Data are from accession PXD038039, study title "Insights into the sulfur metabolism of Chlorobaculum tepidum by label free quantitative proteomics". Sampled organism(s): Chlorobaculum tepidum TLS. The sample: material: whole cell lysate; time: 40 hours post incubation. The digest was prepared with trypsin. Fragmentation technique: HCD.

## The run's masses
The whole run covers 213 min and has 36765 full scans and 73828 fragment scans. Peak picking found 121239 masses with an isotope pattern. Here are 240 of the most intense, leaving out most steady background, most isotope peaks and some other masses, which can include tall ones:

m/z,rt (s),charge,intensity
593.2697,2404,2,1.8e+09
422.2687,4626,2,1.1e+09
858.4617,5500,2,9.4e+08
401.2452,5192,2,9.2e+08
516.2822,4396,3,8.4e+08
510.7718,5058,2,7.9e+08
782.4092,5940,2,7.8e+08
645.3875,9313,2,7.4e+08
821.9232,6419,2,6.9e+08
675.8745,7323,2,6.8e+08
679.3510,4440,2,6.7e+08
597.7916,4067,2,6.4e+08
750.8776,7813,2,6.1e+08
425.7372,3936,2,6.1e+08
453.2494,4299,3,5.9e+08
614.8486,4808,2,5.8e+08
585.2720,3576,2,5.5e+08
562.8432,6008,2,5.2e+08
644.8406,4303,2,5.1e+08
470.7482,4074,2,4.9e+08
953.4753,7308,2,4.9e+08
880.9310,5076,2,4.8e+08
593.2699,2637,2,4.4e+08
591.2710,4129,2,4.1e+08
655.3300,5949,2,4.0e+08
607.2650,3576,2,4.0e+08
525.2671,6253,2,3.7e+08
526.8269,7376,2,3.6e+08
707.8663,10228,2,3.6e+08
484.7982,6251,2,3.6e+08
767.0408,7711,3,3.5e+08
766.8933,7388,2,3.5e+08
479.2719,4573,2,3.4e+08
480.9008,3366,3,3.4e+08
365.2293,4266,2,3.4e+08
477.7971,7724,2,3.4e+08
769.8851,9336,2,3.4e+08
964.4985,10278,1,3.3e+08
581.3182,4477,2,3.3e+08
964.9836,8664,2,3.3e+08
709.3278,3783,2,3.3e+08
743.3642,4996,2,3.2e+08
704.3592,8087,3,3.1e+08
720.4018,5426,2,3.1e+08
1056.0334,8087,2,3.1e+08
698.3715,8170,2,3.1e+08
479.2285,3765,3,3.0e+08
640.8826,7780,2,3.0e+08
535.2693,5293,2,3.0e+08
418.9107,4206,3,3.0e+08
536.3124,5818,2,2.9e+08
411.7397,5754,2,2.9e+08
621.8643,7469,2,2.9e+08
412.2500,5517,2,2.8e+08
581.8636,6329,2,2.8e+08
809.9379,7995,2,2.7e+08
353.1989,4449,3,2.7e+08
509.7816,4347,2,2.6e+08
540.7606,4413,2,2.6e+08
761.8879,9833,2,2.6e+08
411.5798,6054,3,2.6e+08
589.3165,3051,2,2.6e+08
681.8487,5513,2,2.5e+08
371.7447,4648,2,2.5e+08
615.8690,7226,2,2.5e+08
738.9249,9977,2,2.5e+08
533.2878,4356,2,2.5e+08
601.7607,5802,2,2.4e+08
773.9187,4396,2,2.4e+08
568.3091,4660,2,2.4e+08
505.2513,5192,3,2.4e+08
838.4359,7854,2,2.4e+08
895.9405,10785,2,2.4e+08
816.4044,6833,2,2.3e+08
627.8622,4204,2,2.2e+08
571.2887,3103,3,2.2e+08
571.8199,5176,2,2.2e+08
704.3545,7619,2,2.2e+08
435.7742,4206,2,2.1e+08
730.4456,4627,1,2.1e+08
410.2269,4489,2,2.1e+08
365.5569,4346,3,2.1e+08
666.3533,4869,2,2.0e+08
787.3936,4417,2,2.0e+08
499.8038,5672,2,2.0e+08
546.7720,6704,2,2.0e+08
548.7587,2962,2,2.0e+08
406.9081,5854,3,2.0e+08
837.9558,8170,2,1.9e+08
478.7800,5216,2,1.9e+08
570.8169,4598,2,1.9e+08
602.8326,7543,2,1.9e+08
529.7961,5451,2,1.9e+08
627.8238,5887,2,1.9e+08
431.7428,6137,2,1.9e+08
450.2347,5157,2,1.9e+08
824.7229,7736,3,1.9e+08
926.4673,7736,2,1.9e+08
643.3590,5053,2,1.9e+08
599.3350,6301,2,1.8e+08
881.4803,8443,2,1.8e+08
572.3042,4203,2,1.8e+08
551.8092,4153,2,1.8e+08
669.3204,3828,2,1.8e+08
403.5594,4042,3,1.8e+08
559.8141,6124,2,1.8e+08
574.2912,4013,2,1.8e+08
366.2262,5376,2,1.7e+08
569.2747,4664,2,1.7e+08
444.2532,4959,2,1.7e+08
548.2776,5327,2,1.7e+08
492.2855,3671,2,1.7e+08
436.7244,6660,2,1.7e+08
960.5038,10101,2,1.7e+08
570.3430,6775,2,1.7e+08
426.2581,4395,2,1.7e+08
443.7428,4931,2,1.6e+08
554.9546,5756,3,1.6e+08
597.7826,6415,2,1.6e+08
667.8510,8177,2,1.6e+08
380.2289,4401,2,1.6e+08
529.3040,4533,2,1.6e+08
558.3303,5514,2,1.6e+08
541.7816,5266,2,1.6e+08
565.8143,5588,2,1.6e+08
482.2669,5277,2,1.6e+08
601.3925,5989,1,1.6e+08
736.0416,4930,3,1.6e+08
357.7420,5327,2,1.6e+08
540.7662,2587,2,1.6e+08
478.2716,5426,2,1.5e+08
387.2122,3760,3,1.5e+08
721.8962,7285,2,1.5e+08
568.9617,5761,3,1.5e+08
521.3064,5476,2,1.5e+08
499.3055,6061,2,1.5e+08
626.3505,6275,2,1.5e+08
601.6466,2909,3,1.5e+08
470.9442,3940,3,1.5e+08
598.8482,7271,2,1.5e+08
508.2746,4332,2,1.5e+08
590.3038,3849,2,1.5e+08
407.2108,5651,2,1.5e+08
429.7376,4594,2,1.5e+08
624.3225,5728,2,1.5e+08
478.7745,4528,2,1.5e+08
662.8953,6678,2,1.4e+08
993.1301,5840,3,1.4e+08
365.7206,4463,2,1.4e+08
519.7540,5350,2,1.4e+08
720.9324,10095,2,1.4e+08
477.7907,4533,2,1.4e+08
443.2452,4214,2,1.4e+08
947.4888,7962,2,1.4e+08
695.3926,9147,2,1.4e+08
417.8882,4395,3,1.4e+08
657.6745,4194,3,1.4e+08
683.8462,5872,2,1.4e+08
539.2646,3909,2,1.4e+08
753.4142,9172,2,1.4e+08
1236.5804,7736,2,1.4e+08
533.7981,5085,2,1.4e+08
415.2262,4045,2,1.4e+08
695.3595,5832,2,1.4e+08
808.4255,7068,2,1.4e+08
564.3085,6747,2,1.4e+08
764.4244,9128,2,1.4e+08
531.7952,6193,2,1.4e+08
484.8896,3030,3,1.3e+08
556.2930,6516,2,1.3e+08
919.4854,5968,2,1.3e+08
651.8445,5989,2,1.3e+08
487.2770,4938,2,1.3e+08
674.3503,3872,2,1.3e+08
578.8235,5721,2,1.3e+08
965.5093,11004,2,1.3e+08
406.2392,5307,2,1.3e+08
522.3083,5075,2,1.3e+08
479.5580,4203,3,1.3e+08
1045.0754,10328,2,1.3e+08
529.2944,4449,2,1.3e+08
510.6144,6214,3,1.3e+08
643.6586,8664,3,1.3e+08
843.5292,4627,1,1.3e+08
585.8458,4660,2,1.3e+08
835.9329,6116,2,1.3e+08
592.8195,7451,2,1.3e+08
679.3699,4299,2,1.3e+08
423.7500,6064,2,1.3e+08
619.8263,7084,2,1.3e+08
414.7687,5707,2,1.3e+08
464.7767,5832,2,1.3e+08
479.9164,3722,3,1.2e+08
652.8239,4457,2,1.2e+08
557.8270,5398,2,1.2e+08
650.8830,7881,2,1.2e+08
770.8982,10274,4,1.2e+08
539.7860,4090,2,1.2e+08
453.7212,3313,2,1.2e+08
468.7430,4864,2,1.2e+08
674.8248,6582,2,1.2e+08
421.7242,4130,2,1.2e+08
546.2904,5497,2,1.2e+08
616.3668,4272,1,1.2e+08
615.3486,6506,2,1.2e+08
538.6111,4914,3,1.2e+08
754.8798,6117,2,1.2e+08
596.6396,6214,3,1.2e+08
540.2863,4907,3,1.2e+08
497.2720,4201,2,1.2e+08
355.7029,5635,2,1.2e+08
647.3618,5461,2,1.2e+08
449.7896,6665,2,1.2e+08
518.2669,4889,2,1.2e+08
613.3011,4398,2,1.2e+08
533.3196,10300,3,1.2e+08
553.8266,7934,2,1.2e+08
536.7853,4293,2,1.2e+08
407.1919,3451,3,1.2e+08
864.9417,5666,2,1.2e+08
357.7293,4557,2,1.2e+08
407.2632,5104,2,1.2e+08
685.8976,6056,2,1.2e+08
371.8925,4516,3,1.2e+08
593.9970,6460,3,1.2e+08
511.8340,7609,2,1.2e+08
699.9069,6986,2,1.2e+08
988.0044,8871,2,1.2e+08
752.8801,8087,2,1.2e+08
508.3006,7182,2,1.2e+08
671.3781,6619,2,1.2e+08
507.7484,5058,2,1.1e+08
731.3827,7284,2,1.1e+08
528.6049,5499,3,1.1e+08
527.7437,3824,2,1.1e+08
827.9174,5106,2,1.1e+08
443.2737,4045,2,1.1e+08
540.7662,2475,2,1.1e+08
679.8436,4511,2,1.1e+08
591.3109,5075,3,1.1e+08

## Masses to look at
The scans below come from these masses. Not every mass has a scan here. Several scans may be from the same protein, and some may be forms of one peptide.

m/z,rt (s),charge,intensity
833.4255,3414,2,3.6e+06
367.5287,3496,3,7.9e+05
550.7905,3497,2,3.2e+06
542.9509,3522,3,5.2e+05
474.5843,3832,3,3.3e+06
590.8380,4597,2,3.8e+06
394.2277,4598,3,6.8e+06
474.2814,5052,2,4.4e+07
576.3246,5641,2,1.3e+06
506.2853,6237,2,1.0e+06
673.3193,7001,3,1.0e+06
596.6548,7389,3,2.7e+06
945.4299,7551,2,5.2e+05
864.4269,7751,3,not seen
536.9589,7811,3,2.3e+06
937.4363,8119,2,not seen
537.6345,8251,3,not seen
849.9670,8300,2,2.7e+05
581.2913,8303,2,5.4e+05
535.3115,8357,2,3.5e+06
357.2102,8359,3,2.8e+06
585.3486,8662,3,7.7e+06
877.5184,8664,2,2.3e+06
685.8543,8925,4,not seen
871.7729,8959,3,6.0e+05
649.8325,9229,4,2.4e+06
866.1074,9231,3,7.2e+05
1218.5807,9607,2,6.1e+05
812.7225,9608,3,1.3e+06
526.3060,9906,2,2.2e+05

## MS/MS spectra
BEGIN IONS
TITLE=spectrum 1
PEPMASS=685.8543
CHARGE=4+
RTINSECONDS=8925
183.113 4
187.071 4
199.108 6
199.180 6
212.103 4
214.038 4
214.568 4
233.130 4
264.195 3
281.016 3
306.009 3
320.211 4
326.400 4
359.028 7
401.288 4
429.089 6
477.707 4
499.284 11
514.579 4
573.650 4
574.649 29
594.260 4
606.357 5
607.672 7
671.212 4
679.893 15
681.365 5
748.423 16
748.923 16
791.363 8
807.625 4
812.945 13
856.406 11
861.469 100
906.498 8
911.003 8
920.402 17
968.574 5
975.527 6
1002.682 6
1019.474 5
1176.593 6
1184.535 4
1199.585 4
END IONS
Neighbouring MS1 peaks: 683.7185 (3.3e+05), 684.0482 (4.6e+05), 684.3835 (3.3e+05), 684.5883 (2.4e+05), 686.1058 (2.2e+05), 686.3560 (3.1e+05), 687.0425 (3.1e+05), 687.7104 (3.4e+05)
Candidates:
- KM(ox)LSEGEEVPEHFSRPEVLEILR - 90%
From: Sulfate adenylyltransferase (sat, Q8KE30)
Fragment ions: 187.071 is internal EG; 401.288 is y(3); 499.284 is y(12)(3+); 574.649 is y(14)(3+); 606.357 is y(10)(2+); 607.672 is y(15)(3+); 679.893 is y(11)(2+); 748.423 is y(12)(2+); 748.923 is y(12)(2+) iso1; 791.363 is b(7); 812.945 is y(13)(2+); 856.406 is b(8)-CH4SO; 861.469 is y(14)(2+); 911.003 is y(15)(2+); 920.402 is b(8); 968.574 is y(8); 975.527 is y(16)(2+); 1019.474 is b(9); 1176.593 is y(20)(2+)

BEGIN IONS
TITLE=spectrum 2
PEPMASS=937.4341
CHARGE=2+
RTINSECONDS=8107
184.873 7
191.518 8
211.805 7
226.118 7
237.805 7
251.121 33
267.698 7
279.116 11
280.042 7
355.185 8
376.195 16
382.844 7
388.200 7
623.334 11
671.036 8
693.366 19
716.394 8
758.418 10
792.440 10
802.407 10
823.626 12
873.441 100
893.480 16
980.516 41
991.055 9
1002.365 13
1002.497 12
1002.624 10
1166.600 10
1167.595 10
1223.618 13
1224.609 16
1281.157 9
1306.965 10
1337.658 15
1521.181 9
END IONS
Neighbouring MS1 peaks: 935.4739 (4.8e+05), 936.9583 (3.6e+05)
Candidates:
- MFEENGWSTVAAFQTR - 99%
From: Sulfate adenylyltransferase (sat, Q8KE30)
Fragment ions: 251.121 is a(2); 279.116 is b(2); 693.366 is y(6); 792.440 is y(7); 893.480 is y(8); 980.516 is y(9); 1166.600 is y(10); 1167.595 is y(10) iso1; 1223.618 is y(11); 1337.658 is y(12)

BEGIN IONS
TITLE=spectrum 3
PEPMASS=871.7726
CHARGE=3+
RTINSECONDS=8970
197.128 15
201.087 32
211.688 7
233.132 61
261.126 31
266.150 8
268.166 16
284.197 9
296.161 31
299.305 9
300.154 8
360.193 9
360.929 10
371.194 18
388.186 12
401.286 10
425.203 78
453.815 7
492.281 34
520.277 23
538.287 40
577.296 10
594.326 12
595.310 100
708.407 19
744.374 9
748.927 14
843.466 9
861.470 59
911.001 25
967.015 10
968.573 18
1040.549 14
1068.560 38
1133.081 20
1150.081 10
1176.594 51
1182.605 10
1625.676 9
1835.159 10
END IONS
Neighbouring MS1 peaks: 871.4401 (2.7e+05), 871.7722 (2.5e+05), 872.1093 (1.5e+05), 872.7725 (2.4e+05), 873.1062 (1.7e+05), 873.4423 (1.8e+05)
Candidates:
- M(ox)LSEGEEVPEHFSRPEVLEILR picked at isotope +1 - 90%
From: Sulfate adenylyltransferase (sat, Q8KE30)
Fragment ions: 197.128 is b(2)-CH4SO; 233.132 is a(2); 261.126 is b(2); 401.286 is y(3); 861.470 is y(14)(2+); 911.001 is y(15)(2+); 967.015 is y(16)-NH3(2+); 968.573 is y(8); 1068.560 is y(18)(2+); 1133.081 is y(19)(2+); 1176.594 is y(20)(2+)

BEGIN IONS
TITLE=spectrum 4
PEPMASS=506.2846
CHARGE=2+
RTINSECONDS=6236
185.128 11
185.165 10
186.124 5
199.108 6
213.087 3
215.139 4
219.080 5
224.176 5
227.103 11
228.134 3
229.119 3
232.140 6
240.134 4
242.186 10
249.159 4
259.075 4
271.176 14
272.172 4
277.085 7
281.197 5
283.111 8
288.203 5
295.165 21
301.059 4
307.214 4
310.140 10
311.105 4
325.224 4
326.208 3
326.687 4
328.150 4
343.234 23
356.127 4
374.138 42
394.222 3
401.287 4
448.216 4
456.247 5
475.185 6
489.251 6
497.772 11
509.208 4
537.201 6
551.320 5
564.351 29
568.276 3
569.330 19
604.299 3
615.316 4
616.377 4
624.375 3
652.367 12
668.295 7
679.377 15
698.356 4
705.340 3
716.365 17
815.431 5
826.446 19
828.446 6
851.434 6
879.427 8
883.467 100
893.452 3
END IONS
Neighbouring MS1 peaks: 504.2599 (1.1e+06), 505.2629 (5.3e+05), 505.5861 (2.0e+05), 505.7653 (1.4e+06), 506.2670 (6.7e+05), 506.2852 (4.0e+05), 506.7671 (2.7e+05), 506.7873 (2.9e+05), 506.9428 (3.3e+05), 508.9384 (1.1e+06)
Candidates:
- KGFDYLIR - 99%
From: Glycosyl transferase (CT0225, Q8KFU6)
Fragment ions: 186.124 is b(2); 271.176 is y(2)-NH3; 288.203 is y(2); 401.287 is y(3); 448.216 is b(4); 497.772 is parent-NH3(2+); 564.351 is y(4); 679.377 is y(5); 826.446 is y(6); 883.467 is y(7)

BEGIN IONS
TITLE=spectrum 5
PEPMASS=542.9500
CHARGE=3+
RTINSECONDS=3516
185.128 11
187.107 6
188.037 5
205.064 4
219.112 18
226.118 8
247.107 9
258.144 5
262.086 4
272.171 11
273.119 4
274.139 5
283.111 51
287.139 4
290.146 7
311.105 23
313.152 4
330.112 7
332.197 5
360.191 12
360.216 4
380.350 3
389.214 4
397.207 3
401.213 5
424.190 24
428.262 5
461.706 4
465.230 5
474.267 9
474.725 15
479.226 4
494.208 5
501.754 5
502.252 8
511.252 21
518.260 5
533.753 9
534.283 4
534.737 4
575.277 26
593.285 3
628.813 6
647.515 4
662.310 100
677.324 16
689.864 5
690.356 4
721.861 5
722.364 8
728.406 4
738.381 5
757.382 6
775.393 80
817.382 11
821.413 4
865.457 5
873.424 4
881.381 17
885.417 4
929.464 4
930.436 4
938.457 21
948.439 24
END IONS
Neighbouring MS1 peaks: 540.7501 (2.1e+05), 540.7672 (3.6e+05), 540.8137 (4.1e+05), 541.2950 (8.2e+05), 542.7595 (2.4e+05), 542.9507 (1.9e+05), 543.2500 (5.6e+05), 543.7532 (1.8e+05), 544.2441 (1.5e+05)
Candidates:
- IASVAANAHQTIM(ox)QR - 90%
From: Glycosyl transferase (CT0225, Q8KFU6)
Fragment ions: 185.128 is b(2); 465.230 is y(7)(2+); 593.285 is y(10)(2+); 628.813 is y(11)(2+); 689.864 is y(13)-CH4SO(2+); 721.861 is y(13)(2+); 722.364 is y(13)(2+) iso1; 728.406 is y(6)-CH4SO; 757.382 is y(14)(2+); 865.457 is y(7)-CH4SO; 929.464 is y(7)
Looks chimeric with: M(ox)YLSGEVDR/2 at m/z 543.25, with 290.146 is y(2); 311.105 is b(2); 389.214 is y(3); 424.190 is b(3); 575.277 is y(5); 662.310 is y(6); 775.393 is y(7); 938.457 is y(8)

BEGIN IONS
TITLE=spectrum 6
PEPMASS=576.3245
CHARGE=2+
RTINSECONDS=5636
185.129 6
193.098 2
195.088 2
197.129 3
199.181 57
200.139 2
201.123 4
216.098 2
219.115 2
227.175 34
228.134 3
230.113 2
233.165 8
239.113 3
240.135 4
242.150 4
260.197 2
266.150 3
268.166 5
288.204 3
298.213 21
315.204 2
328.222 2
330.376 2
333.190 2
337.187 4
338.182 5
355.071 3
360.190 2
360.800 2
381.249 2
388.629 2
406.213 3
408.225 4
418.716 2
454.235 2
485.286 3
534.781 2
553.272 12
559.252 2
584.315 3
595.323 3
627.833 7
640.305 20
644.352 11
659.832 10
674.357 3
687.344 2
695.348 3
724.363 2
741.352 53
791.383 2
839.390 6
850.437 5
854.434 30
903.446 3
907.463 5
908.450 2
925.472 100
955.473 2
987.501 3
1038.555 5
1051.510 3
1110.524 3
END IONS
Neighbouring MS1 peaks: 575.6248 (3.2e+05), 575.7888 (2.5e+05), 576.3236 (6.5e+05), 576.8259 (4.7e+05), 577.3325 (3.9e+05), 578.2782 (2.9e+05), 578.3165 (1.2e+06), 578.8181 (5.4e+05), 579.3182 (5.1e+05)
Candidates:
- LIALTSGYSAR - 99%
From: Glycosyl transferase (CT0919, Q8KDX5)
Fragment ions: 185.129 is internal IA; 199.181 is a(2); 227.175 is b(2); 298.213 is b(3); 333.190 is y(3); 418.716 is y(8)-H2O(2+); 454.235 is y(9)-H2O(2+); 553.272 is y(5); 640.305 is y(6); 741.352 is y(7); 854.434 is y(8); 907.463 is y(9)-H2O; 908.450 is y(9)-NH3; 925.472 is y(9); 1038.555 is y(10)

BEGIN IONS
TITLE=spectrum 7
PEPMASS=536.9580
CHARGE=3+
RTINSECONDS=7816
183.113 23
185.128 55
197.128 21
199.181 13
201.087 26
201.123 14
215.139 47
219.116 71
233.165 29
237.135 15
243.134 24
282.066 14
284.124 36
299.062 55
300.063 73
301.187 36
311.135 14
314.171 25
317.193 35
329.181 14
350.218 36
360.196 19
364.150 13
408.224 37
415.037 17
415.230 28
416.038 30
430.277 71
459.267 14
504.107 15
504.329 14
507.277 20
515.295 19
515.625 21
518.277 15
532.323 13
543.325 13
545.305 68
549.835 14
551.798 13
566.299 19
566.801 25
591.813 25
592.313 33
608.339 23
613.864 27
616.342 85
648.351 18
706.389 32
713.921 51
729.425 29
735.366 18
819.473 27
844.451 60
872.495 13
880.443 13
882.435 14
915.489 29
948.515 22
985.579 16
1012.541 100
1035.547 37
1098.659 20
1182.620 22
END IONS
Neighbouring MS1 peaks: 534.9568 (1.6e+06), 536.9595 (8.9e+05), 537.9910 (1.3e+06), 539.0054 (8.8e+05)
Candidates:
- LAEIFSELYKNPGK - 99%
From: Glycosyl transferase (CT0225, Q8KFU6)
Fragment ions: 185.128 is b(2); 301.187 is y(3); 314.171 is b(3); 415.230 is y(4); 518.277 is y(9)(2+); 543.325 is y(5); 591.813 is y(10)(2+); 592.313 is y(10)(2+) iso1; 648.351 is y(11)(2+); 706.389 is y(6); 819.473 is y(7); 948.515 is y(8); 1035.547 is y(9); 1182.620 is y(10)
Looks chimeric with: M(ox)VLVHPADIADIAAR/3 at m/z 536.62, with 317.193 is y(3); 360.196 is b(3); 430.277 is y(4); 459.267 is b(4); 545.305 is y(5); 616.342 is y(6); 729.425 is y(7); 844.451 is y(8); 915.489 is y(9); 1012.541 is y(10)

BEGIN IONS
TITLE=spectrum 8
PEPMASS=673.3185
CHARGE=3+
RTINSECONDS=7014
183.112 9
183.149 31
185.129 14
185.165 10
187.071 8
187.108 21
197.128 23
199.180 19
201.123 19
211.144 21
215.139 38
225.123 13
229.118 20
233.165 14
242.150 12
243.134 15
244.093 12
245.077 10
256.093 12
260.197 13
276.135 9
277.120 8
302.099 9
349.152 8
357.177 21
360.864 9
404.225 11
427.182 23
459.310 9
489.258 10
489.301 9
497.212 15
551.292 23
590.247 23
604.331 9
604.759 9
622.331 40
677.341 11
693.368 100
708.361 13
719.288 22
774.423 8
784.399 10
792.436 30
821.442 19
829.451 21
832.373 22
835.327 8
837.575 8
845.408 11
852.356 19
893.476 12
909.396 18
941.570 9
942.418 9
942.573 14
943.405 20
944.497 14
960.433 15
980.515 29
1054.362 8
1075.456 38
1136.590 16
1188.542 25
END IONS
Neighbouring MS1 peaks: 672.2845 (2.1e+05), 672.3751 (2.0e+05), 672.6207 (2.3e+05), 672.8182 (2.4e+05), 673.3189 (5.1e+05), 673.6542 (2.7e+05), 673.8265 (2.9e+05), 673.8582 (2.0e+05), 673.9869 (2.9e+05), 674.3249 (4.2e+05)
Compared with scan 2, the neutral mass is about 144.08 Da heavier. Shared peaks include that scan's y(6), y(7), y(8) and y(9).
Candidates:
- KM(ox)FEENGWSTVAAFQTR - 99%
From: Sulfate adenylyltransferase (sat, Q8KE30)
Fragment ions: 242.150 is internal VAA; 276.135 is b(2); 404.225 is y(3); 551.292 is y(4); 604.759 is b(10)-H2O(2+); 622.331 is y(5); 693.368 is y(6); 774.423 is y(7)-H2O; 792.436 is y(7); 835.327 is b(7)-NH3; 852.356 is b(7); 893.476 is y(8); 980.515 is y(9)

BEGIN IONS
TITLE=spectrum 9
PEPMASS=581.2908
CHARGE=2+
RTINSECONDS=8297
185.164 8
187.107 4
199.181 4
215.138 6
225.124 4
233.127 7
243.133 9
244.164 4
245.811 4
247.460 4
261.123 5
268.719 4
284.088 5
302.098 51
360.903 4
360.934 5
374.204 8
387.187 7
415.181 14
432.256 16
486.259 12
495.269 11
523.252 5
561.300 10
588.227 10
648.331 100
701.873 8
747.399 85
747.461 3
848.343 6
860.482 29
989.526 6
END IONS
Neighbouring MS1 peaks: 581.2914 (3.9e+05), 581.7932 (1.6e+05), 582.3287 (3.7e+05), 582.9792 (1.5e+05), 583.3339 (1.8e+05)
Candidates:
- GDELVSEKER - 99%
From: Sulfate adenylyltransferase (sat, Q8KE30)
Fragment ions: 187.107 is internal VS; 215.138 is internal EL-CO; 225.124 is internal EL-H2O; 243.133 is internal EL; 284.088 is b(3)-H2O; 302.098 is b(3); 374.204 is y(6)(2+); 387.187 is a(4); 415.181 is b(4); 432.256 is y(3); 486.259 is y(8)-H2O(2+); 495.269 is y(8)(2+); 561.300 is y(4); 648.331 is y(5); 747.399 is y(6); 860.482 is y(7); 989.526 is y(8)

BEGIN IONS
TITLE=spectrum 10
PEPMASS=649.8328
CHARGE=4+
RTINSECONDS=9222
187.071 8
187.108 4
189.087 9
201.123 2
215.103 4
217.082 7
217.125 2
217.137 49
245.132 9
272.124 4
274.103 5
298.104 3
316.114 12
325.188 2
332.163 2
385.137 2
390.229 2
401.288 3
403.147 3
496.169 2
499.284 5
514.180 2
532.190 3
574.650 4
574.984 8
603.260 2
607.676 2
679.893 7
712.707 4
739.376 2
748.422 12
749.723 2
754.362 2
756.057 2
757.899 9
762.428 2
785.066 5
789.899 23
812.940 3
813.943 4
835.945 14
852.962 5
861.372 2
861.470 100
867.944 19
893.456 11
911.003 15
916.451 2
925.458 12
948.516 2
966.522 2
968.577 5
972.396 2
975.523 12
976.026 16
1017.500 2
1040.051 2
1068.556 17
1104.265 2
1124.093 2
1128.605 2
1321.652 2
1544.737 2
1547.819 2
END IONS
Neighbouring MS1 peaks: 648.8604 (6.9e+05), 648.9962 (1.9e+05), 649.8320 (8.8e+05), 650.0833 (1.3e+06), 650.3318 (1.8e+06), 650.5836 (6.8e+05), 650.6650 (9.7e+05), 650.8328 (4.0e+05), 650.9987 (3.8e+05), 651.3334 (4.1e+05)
Against scan 1, this peptide measures about 144.09 Da lighter. Recurring here: scan 1's y(12)(2+), y(12)(3+), y(13)(2+), y(14)(2+), y(14)(3+), y(15)(2+), y(15)(3+) and y(16)(2+).
Candidates:
- MLSEGEEVPEHFSRPEVLEILR - 99%
From: Sulfate adenylyltransferase (sat, Q8KE30)
Fragment ions: 187.071 is internal EG; 189.087 is internal SE-CO; 201.123 is internal LS; 217.082 is internal SE; 217.137 is a(2); 245.132 is b(2); 274.103 is internal SEG; 298.104 is internal EGE-H2O; 316.114 is internal EGE; 332.163 is b(3); 401.288 is y(3); 403.147 is internal SEGE; 499.284 is y(12)(3+); 574.650 is y(14)(3+); 574.984 is y(14)(3+) iso1; 607.676 is y(15)(3+); 679.893 is y(11)(2+); 712.707 is y(18)(3+); 748.422 is y(12)(2+); 754.362 is internal PEHFSR; 812.940 is y(13)(2+); 852.962 is y(14)-NH3(2+); 861.470 is y(14)(2+); 911.003 is y(15)(2+); 966.522 is y(16)-H2O(2+); 968.577 is y(8); 975.523 is y(16)(2+); 976.026 is y(16)(2+) iso1; 1040.051 is y(17)(2+); 1068.556 is y(18)(2+)

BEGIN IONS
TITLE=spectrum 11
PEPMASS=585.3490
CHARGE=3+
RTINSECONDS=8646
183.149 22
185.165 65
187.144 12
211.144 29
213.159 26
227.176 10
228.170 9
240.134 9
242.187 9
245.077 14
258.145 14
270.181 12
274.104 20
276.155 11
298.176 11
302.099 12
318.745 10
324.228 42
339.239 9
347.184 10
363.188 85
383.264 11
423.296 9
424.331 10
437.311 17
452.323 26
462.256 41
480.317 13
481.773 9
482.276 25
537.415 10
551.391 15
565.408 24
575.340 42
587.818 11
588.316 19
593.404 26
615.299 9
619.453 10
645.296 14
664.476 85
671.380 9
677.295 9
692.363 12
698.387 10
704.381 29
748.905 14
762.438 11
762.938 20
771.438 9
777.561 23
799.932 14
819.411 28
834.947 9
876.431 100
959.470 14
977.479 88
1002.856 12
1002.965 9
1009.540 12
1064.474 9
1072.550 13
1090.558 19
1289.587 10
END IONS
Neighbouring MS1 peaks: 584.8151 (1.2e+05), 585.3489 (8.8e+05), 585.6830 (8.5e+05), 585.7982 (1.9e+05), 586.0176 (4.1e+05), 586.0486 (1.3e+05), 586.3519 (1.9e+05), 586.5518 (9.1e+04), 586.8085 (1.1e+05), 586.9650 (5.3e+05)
Candidates:
- VLKPLLLTGDELVSEK - 99%
From: Sulfate adenylyltransferase (sat, Q8KE30)
Fragment ions: 185.165 is a(2); 211.144 is b(4)-NH3(2+); 213.159 is b(2); 227.176 is internal LL; 242.187 is internal LK; 245.077 is internal DE; 258.145 is y(2)-H2O; 274.104 is internal TGD; 276.155 is y(2); 302.099 is internal GDE; 324.228 is b(3)-NH3; 339.239 is internal LKP; 363.188 is y(3); 437.311 is internal PLLL; 452.323 is internal LKPL; 462.256 is y(4); 551.391 is b(5); 575.340 is y(5); 664.476 is b(6); 698.387 is y(13)-H2O(2+); 704.381 is y(6); 762.438 is y(14)-H2O(2+); 762.938 is y(14)-H2O(2+) iso1; 771.438 is y(14)(2+); 777.561 is b(7); 819.411 is y(7); 876.431 is y(8); 959.470 is y(9)-H2O; 977.479 is y(9); 1072.550 is y(10)-H2O; 1090.558 is y(10)

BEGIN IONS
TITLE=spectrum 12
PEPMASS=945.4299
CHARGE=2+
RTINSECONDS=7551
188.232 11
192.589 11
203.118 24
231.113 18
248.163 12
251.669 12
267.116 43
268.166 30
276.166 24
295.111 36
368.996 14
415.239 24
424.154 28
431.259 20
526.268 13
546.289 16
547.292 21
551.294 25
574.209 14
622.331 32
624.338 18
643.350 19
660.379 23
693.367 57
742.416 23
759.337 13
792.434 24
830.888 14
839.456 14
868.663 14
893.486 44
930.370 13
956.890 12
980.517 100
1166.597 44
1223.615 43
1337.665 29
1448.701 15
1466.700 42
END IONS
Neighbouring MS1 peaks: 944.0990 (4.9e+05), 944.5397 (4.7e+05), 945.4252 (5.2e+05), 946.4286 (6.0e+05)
Compared with scan 2, this peptide measures about 15.99 Da heavier. The peaks in common include that scan's y(6), y(7), y(8), y(9), y(10), y(11) and y(12). Shifted by that mass: that scan's b(2) to 295.111.
Candidates:
- M(ox)FEENGWSTVAAFQTR - 99%
From: Sulfate adenylyltransferase (sat, Q8KE30)
Fragment ions: 231.113 is b(2)-CH4SO; 267.116 is a(2); 276.166 is y(2); 295.111 is b(2); 424.154 is b(3); 551.294 is y(4); 622.331 is y(5); 693.367 is y(6); 792.434 is y(7); 893.486 is y(8); 980.517 is y(9); 1166.597 is y(10); 1223.615 is y(11); 1337.665 is y(12); 1448.701 is y(13)-H2O; 1466.700 is y(13)

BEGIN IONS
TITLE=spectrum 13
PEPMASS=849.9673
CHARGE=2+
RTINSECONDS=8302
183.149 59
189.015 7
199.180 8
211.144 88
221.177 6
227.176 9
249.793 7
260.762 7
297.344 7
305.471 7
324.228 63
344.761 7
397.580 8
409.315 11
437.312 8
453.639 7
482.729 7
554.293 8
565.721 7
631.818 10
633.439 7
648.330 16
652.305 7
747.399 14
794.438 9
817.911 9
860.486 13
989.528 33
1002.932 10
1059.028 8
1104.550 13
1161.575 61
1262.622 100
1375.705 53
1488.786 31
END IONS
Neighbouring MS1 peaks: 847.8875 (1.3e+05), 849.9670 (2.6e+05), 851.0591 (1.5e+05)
Against scan 9, this peptide measures about 537.35 Da heavier. Recurring here: scan 9's y(5), y(6), y(7) and y(8).
Candidates:
- PLLLTGDELVSEKER - 99%
From: Sulfate adenylyltransferase (sat, Q8KE30)
Fragment ions: 183.149 is a(2); 199.180 is internal LL-CO; 211.144 is b(2); 227.176 is internal LL; 324.228 is b(3); 409.315 is a(4); 437.312 is b(4); 631.818 is y(11)(2+); 648.330 is y(5); 747.399 is y(6); 860.486 is y(7); 989.528 is y(8); 1104.550 is y(9); 1161.575 is y(10); 1262.622 is y(11); 1375.705 is y(12); 1488.786 is y(13)

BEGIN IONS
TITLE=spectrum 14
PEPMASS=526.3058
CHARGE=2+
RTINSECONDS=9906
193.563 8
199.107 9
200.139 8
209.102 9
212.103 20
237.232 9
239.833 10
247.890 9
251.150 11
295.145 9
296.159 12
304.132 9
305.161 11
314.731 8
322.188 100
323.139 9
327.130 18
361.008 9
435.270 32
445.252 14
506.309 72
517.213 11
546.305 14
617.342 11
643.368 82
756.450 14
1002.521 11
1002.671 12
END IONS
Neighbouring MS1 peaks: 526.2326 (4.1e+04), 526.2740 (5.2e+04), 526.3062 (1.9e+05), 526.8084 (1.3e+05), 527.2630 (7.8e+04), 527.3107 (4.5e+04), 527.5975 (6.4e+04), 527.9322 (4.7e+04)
Candidates:
- (pyro)-EALLHALFR - 65%
From: Sulfate adenylyltransferase (sat, Q8KE30), if the peptide is right
Fragment ions: 209.102 is internal HA; 251.150 is internal LH; 296.159 is b(3); 305.161 is y(2)-NH3; 322.188 is y(2); 435.270 is y(3); 506.309 is y(4); 546.305 is b(5); 617.342 is b(6); 643.368 is y(5); 756.450 is y(6)

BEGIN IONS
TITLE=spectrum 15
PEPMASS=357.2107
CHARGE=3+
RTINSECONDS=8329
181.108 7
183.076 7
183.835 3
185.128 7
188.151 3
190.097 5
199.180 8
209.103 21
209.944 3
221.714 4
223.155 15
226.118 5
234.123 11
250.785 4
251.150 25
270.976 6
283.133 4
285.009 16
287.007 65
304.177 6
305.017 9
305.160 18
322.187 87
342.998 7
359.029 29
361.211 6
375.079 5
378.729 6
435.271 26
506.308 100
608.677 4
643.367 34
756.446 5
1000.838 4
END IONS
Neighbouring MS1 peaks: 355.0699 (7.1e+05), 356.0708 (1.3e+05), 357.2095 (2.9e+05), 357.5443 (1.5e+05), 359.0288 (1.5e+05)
Candidates:
- EALLHALFR - 99%
From: Sulfate adenylyltransferase (sat, Q8KE30)
Fragment ions: 181.108 is internal HA-CO; 183.076 is b(2)-H2O; 185.128 is internal AL; 209.103 is internal HA; 223.155 is internal LH-CO; 251.150 is internal LH; 304.177 is y(2)-H2O; 305.160 is y(2)-NH3; 322.187 is y(2); 378.729 is y(6)(2+); 435.271 is y(3); 506.308 is y(4); 643.367 is y(5); 756.446 is y(6)

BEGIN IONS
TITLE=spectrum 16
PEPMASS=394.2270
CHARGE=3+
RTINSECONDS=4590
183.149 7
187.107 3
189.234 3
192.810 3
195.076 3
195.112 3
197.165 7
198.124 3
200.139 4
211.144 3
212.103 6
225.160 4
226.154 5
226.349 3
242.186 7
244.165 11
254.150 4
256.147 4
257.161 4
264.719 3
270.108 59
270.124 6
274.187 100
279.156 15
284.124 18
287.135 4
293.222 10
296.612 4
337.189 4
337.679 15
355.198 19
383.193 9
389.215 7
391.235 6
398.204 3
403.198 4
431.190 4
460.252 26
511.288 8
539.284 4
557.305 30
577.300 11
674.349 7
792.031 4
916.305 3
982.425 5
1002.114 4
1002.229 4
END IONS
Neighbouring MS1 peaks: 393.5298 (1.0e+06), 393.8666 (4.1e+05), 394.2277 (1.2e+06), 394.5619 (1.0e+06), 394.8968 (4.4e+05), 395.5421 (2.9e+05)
Candidates:
- LKPGDIPADVR - 99%
From: Sulfate adenylyltransferase (sat, Q8KE30)
Fragment ions: 183.149 is internal IP-CO; 195.112 is y(3)(2+); 211.144 is internal IP; 225.160 is b(2)-NH3; 226.154 is internal KP; 242.186 is b(2); 256.147 is b(5)(2+); 257.161 is y(2)-NH3; 270.108 is internal PGD; 274.187 is y(2); 279.156 is y(5)(2+); 284.124 is internal PAD; 383.193 is internal PGDI; 389.215 is y(3); 398.204 is internal KPGD; 460.252 is y(4); 511.288 is b(5); 557.305 is y(5)

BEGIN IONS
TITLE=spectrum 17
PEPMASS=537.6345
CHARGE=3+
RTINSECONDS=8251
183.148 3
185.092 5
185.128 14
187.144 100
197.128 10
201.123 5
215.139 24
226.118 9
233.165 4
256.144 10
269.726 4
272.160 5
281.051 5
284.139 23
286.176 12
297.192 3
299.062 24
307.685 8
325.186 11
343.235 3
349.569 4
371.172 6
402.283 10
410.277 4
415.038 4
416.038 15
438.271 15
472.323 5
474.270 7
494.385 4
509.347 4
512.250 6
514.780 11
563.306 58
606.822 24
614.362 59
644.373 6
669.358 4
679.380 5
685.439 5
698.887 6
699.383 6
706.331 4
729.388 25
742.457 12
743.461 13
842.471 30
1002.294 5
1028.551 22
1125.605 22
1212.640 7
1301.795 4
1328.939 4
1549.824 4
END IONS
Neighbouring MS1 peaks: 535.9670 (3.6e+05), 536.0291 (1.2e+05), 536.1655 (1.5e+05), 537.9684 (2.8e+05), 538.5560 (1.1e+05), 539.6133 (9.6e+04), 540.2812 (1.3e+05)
Candidates:
- TLALSPWIDPDKVR - 99%
From: Glycosyl transferase (CT0225, Q8KFU6)
Fragment ions: 185.092 is internal SP; 185.128 is internal LA; 187.144 is a(2); 197.128 is b(2)-H2O; 201.123 is internal LS; 215.139 is b(2); 256.144 is internal PW-CO; 272.160 is internal ALS; 284.139 is internal PW; 286.176 is b(3); 307.685 is y(5)(2+); 371.172 is internal SPW; 402.283 is y(3); 512.250 is internal PWID; 514.780 is y(8)(2+); 563.306 is y(9)(2+); 606.822 is y(10)(2+); 614.362 is y(5); 669.358 is b(12)(2+); 698.887 is y(12)(2+); 699.383 is y(12)(2+) iso1; 729.388 is y(6); 842.471 is y(7); 1028.551 is y(8); 1125.605 is y(9); 1212.640 is y(10)

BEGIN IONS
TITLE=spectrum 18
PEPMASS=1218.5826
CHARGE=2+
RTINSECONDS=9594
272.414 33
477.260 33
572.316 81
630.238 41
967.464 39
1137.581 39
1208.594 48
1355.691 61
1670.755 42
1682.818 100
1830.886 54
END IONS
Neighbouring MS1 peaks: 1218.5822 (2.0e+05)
Candidates:
- VFSEGSFPTEFAGIYMTPAQTR - 90%
From: Sulfate adenylyltransferase (sat, Q8KE30)
Fragment ions: 572.316 is y(5); 967.464 is y(8); 1137.581 is y(10); 1208.594 is y(11); 1355.691 is y(12); 1682.818 is y(15)

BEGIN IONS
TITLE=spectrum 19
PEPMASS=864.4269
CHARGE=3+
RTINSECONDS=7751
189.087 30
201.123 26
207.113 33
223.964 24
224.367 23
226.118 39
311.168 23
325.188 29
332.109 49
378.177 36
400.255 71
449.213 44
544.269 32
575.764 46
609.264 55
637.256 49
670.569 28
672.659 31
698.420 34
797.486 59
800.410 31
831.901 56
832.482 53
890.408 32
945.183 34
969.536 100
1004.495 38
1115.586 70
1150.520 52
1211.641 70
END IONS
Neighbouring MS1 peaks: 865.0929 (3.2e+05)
Candidates:
- TDDPAHPGVLM(ox)VMNQGDVNLAGPVK - 90%
From: Sulfate adenylyltransferase (sat, Q8KE30)
Fragment ions: 189.087 is a(2); 226.118 is internal AGP; 325.188 is internal AGPV; 332.109 is b(3); 400.255 is y(4); 575.764 is b(11)(2+); 609.264 is a(6); 637.256 is b(6); 698.420 is y(7); 797.486 is y(8); 890.408 is b(9); 969.536 is y(10); 1150.520 is b(11); 1211.641 is y(12)

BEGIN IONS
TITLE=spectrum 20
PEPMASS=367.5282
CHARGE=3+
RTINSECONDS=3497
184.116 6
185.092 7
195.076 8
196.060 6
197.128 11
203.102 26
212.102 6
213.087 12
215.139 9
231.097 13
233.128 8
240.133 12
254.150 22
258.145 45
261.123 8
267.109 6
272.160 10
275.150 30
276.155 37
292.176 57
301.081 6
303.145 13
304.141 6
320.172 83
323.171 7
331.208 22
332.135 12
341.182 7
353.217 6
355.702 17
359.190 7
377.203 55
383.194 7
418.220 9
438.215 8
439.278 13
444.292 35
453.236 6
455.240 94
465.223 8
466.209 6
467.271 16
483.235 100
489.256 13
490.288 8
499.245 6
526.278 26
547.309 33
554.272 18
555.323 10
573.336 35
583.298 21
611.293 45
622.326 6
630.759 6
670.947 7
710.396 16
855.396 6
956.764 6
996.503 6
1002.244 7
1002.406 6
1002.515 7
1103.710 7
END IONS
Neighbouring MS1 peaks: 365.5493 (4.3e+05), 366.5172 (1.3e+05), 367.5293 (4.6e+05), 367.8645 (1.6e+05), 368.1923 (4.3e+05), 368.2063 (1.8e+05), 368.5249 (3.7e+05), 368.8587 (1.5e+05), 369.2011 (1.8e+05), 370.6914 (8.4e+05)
Candidates:
- RYYAGLTEK - 99%
From: Sulfate adenylyltransferase (sat, Q8KE30)
Fragment ions: 197.128 is internal LT-H2O; 203.102 is internal TE-CO; 213.087 is internal TE-H2O; 215.139 is internal LT; 231.097 is internal TE; 254.150 is internal GLT-H2O; 258.145 is y(2)-H2O; 272.160 is internal GLT; 276.155 is y(2); 292.176 is a(2); 303.145 is b(2)-NH3; 320.172 is b(2); 359.190 is y(3)-H2O; 377.203 is y(3); 455.240 is a(3); 465.223 is b(3)-H2O; 466.209 is b(3)-NH3; 483.235 is b(3); 490.288 is y(4); 526.278 is a(4); 547.309 is y(5); 554.272 is b(4); 583.298 is a(5); 611.293 is b(5)
Looks chimeric with: LEM(ox)HELGVR/3 at m/z 367.19, with 331.208 is y(3); 444.292 is y(4); 573.336 is y(5); 710.396 is y(6)

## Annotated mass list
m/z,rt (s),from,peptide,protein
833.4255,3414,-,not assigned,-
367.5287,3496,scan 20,RYYAGLTEK,sat
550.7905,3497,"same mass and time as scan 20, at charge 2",RYYAGLTEK,sat
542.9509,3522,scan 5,IASVAANAHQTIM(ox)QR,Glycosyl transferase (Q8KFU6)
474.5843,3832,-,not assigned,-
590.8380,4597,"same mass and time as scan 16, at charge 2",LKPGDIPADVR,sat
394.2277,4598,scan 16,LKPGDIPADVR,sat
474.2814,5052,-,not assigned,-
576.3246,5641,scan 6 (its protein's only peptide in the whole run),LIALTSGYSAR,Glycosyl transferase (Q8KDX5) (rests on one peptide)
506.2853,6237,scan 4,KGFDYLIR,Glycosyl transferase (Q8KFU6)
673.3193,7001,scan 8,KM(ox)FEENGWSTVAAFQTR,sat
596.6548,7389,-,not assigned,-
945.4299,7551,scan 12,M(ox)FEENGWSTVAAFQTR,sat
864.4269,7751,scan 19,TDDPAHPGVLM(ox)VMNQGDVNLAGPVK,sat
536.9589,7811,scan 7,LAEIFSELYKNPGK,Glycosyl transferase (Q8KFU6)
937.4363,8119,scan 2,MFEENGWSTVAAFQTR,sat
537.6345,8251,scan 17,TLALSPWIDPDKVR,Glycosyl transferase (Q8KFU6)
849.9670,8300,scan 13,PLLLTGDELVSEKER,sat
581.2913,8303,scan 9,GDELVSEKER,sat
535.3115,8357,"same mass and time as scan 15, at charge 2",EALLHALFR,sat
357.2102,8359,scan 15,EALLHALFR,sat
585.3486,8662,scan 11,VLKPLLLTGDELVSEK,sat
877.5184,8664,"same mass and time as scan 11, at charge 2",VLKPLLLTGDELVSEK,sat
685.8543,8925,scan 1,KM(ox)LSEGEEVPEHFSRPEVLEILR,sat
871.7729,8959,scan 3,M(ox)LSEGEEVPEHFSRPEVLEILR picked at isotope +1,sat
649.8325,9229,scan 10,MLSEGEEVPEHFSRPEVLEILR,sat
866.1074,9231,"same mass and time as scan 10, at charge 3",MLSEGEEVPEHFSRPEVLEILR,sat
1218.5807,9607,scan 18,VFSEGSFPTEFAGIYMTPAQTR,sat
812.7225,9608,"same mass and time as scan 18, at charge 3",VFSEGSFPTEFAGIYMTPAQTR,sat
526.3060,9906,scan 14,(pyro)-EALLHALFR (uncertain),"sat, if the peptide is right"

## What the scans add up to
- Scans 1, 2, 3, 8, 9, 10, 11, 12, 13, 15, 16, 18, 19 and 20: 12 peptides of Sulfate adenylyltransferase (sat, Q8KE30). These scans cover residues 12-29, 137-200, 230-240, 273-281 and 361-392 of its 404 residues. Scan 14 may belong here too.
- Scans 4, 5, 7 and 17: 4 peptides of Glycosyl transferase (CT0225, Q8KFU6). These scans cover residues 117-130, 167-174 and 287-315 of its 339 residues.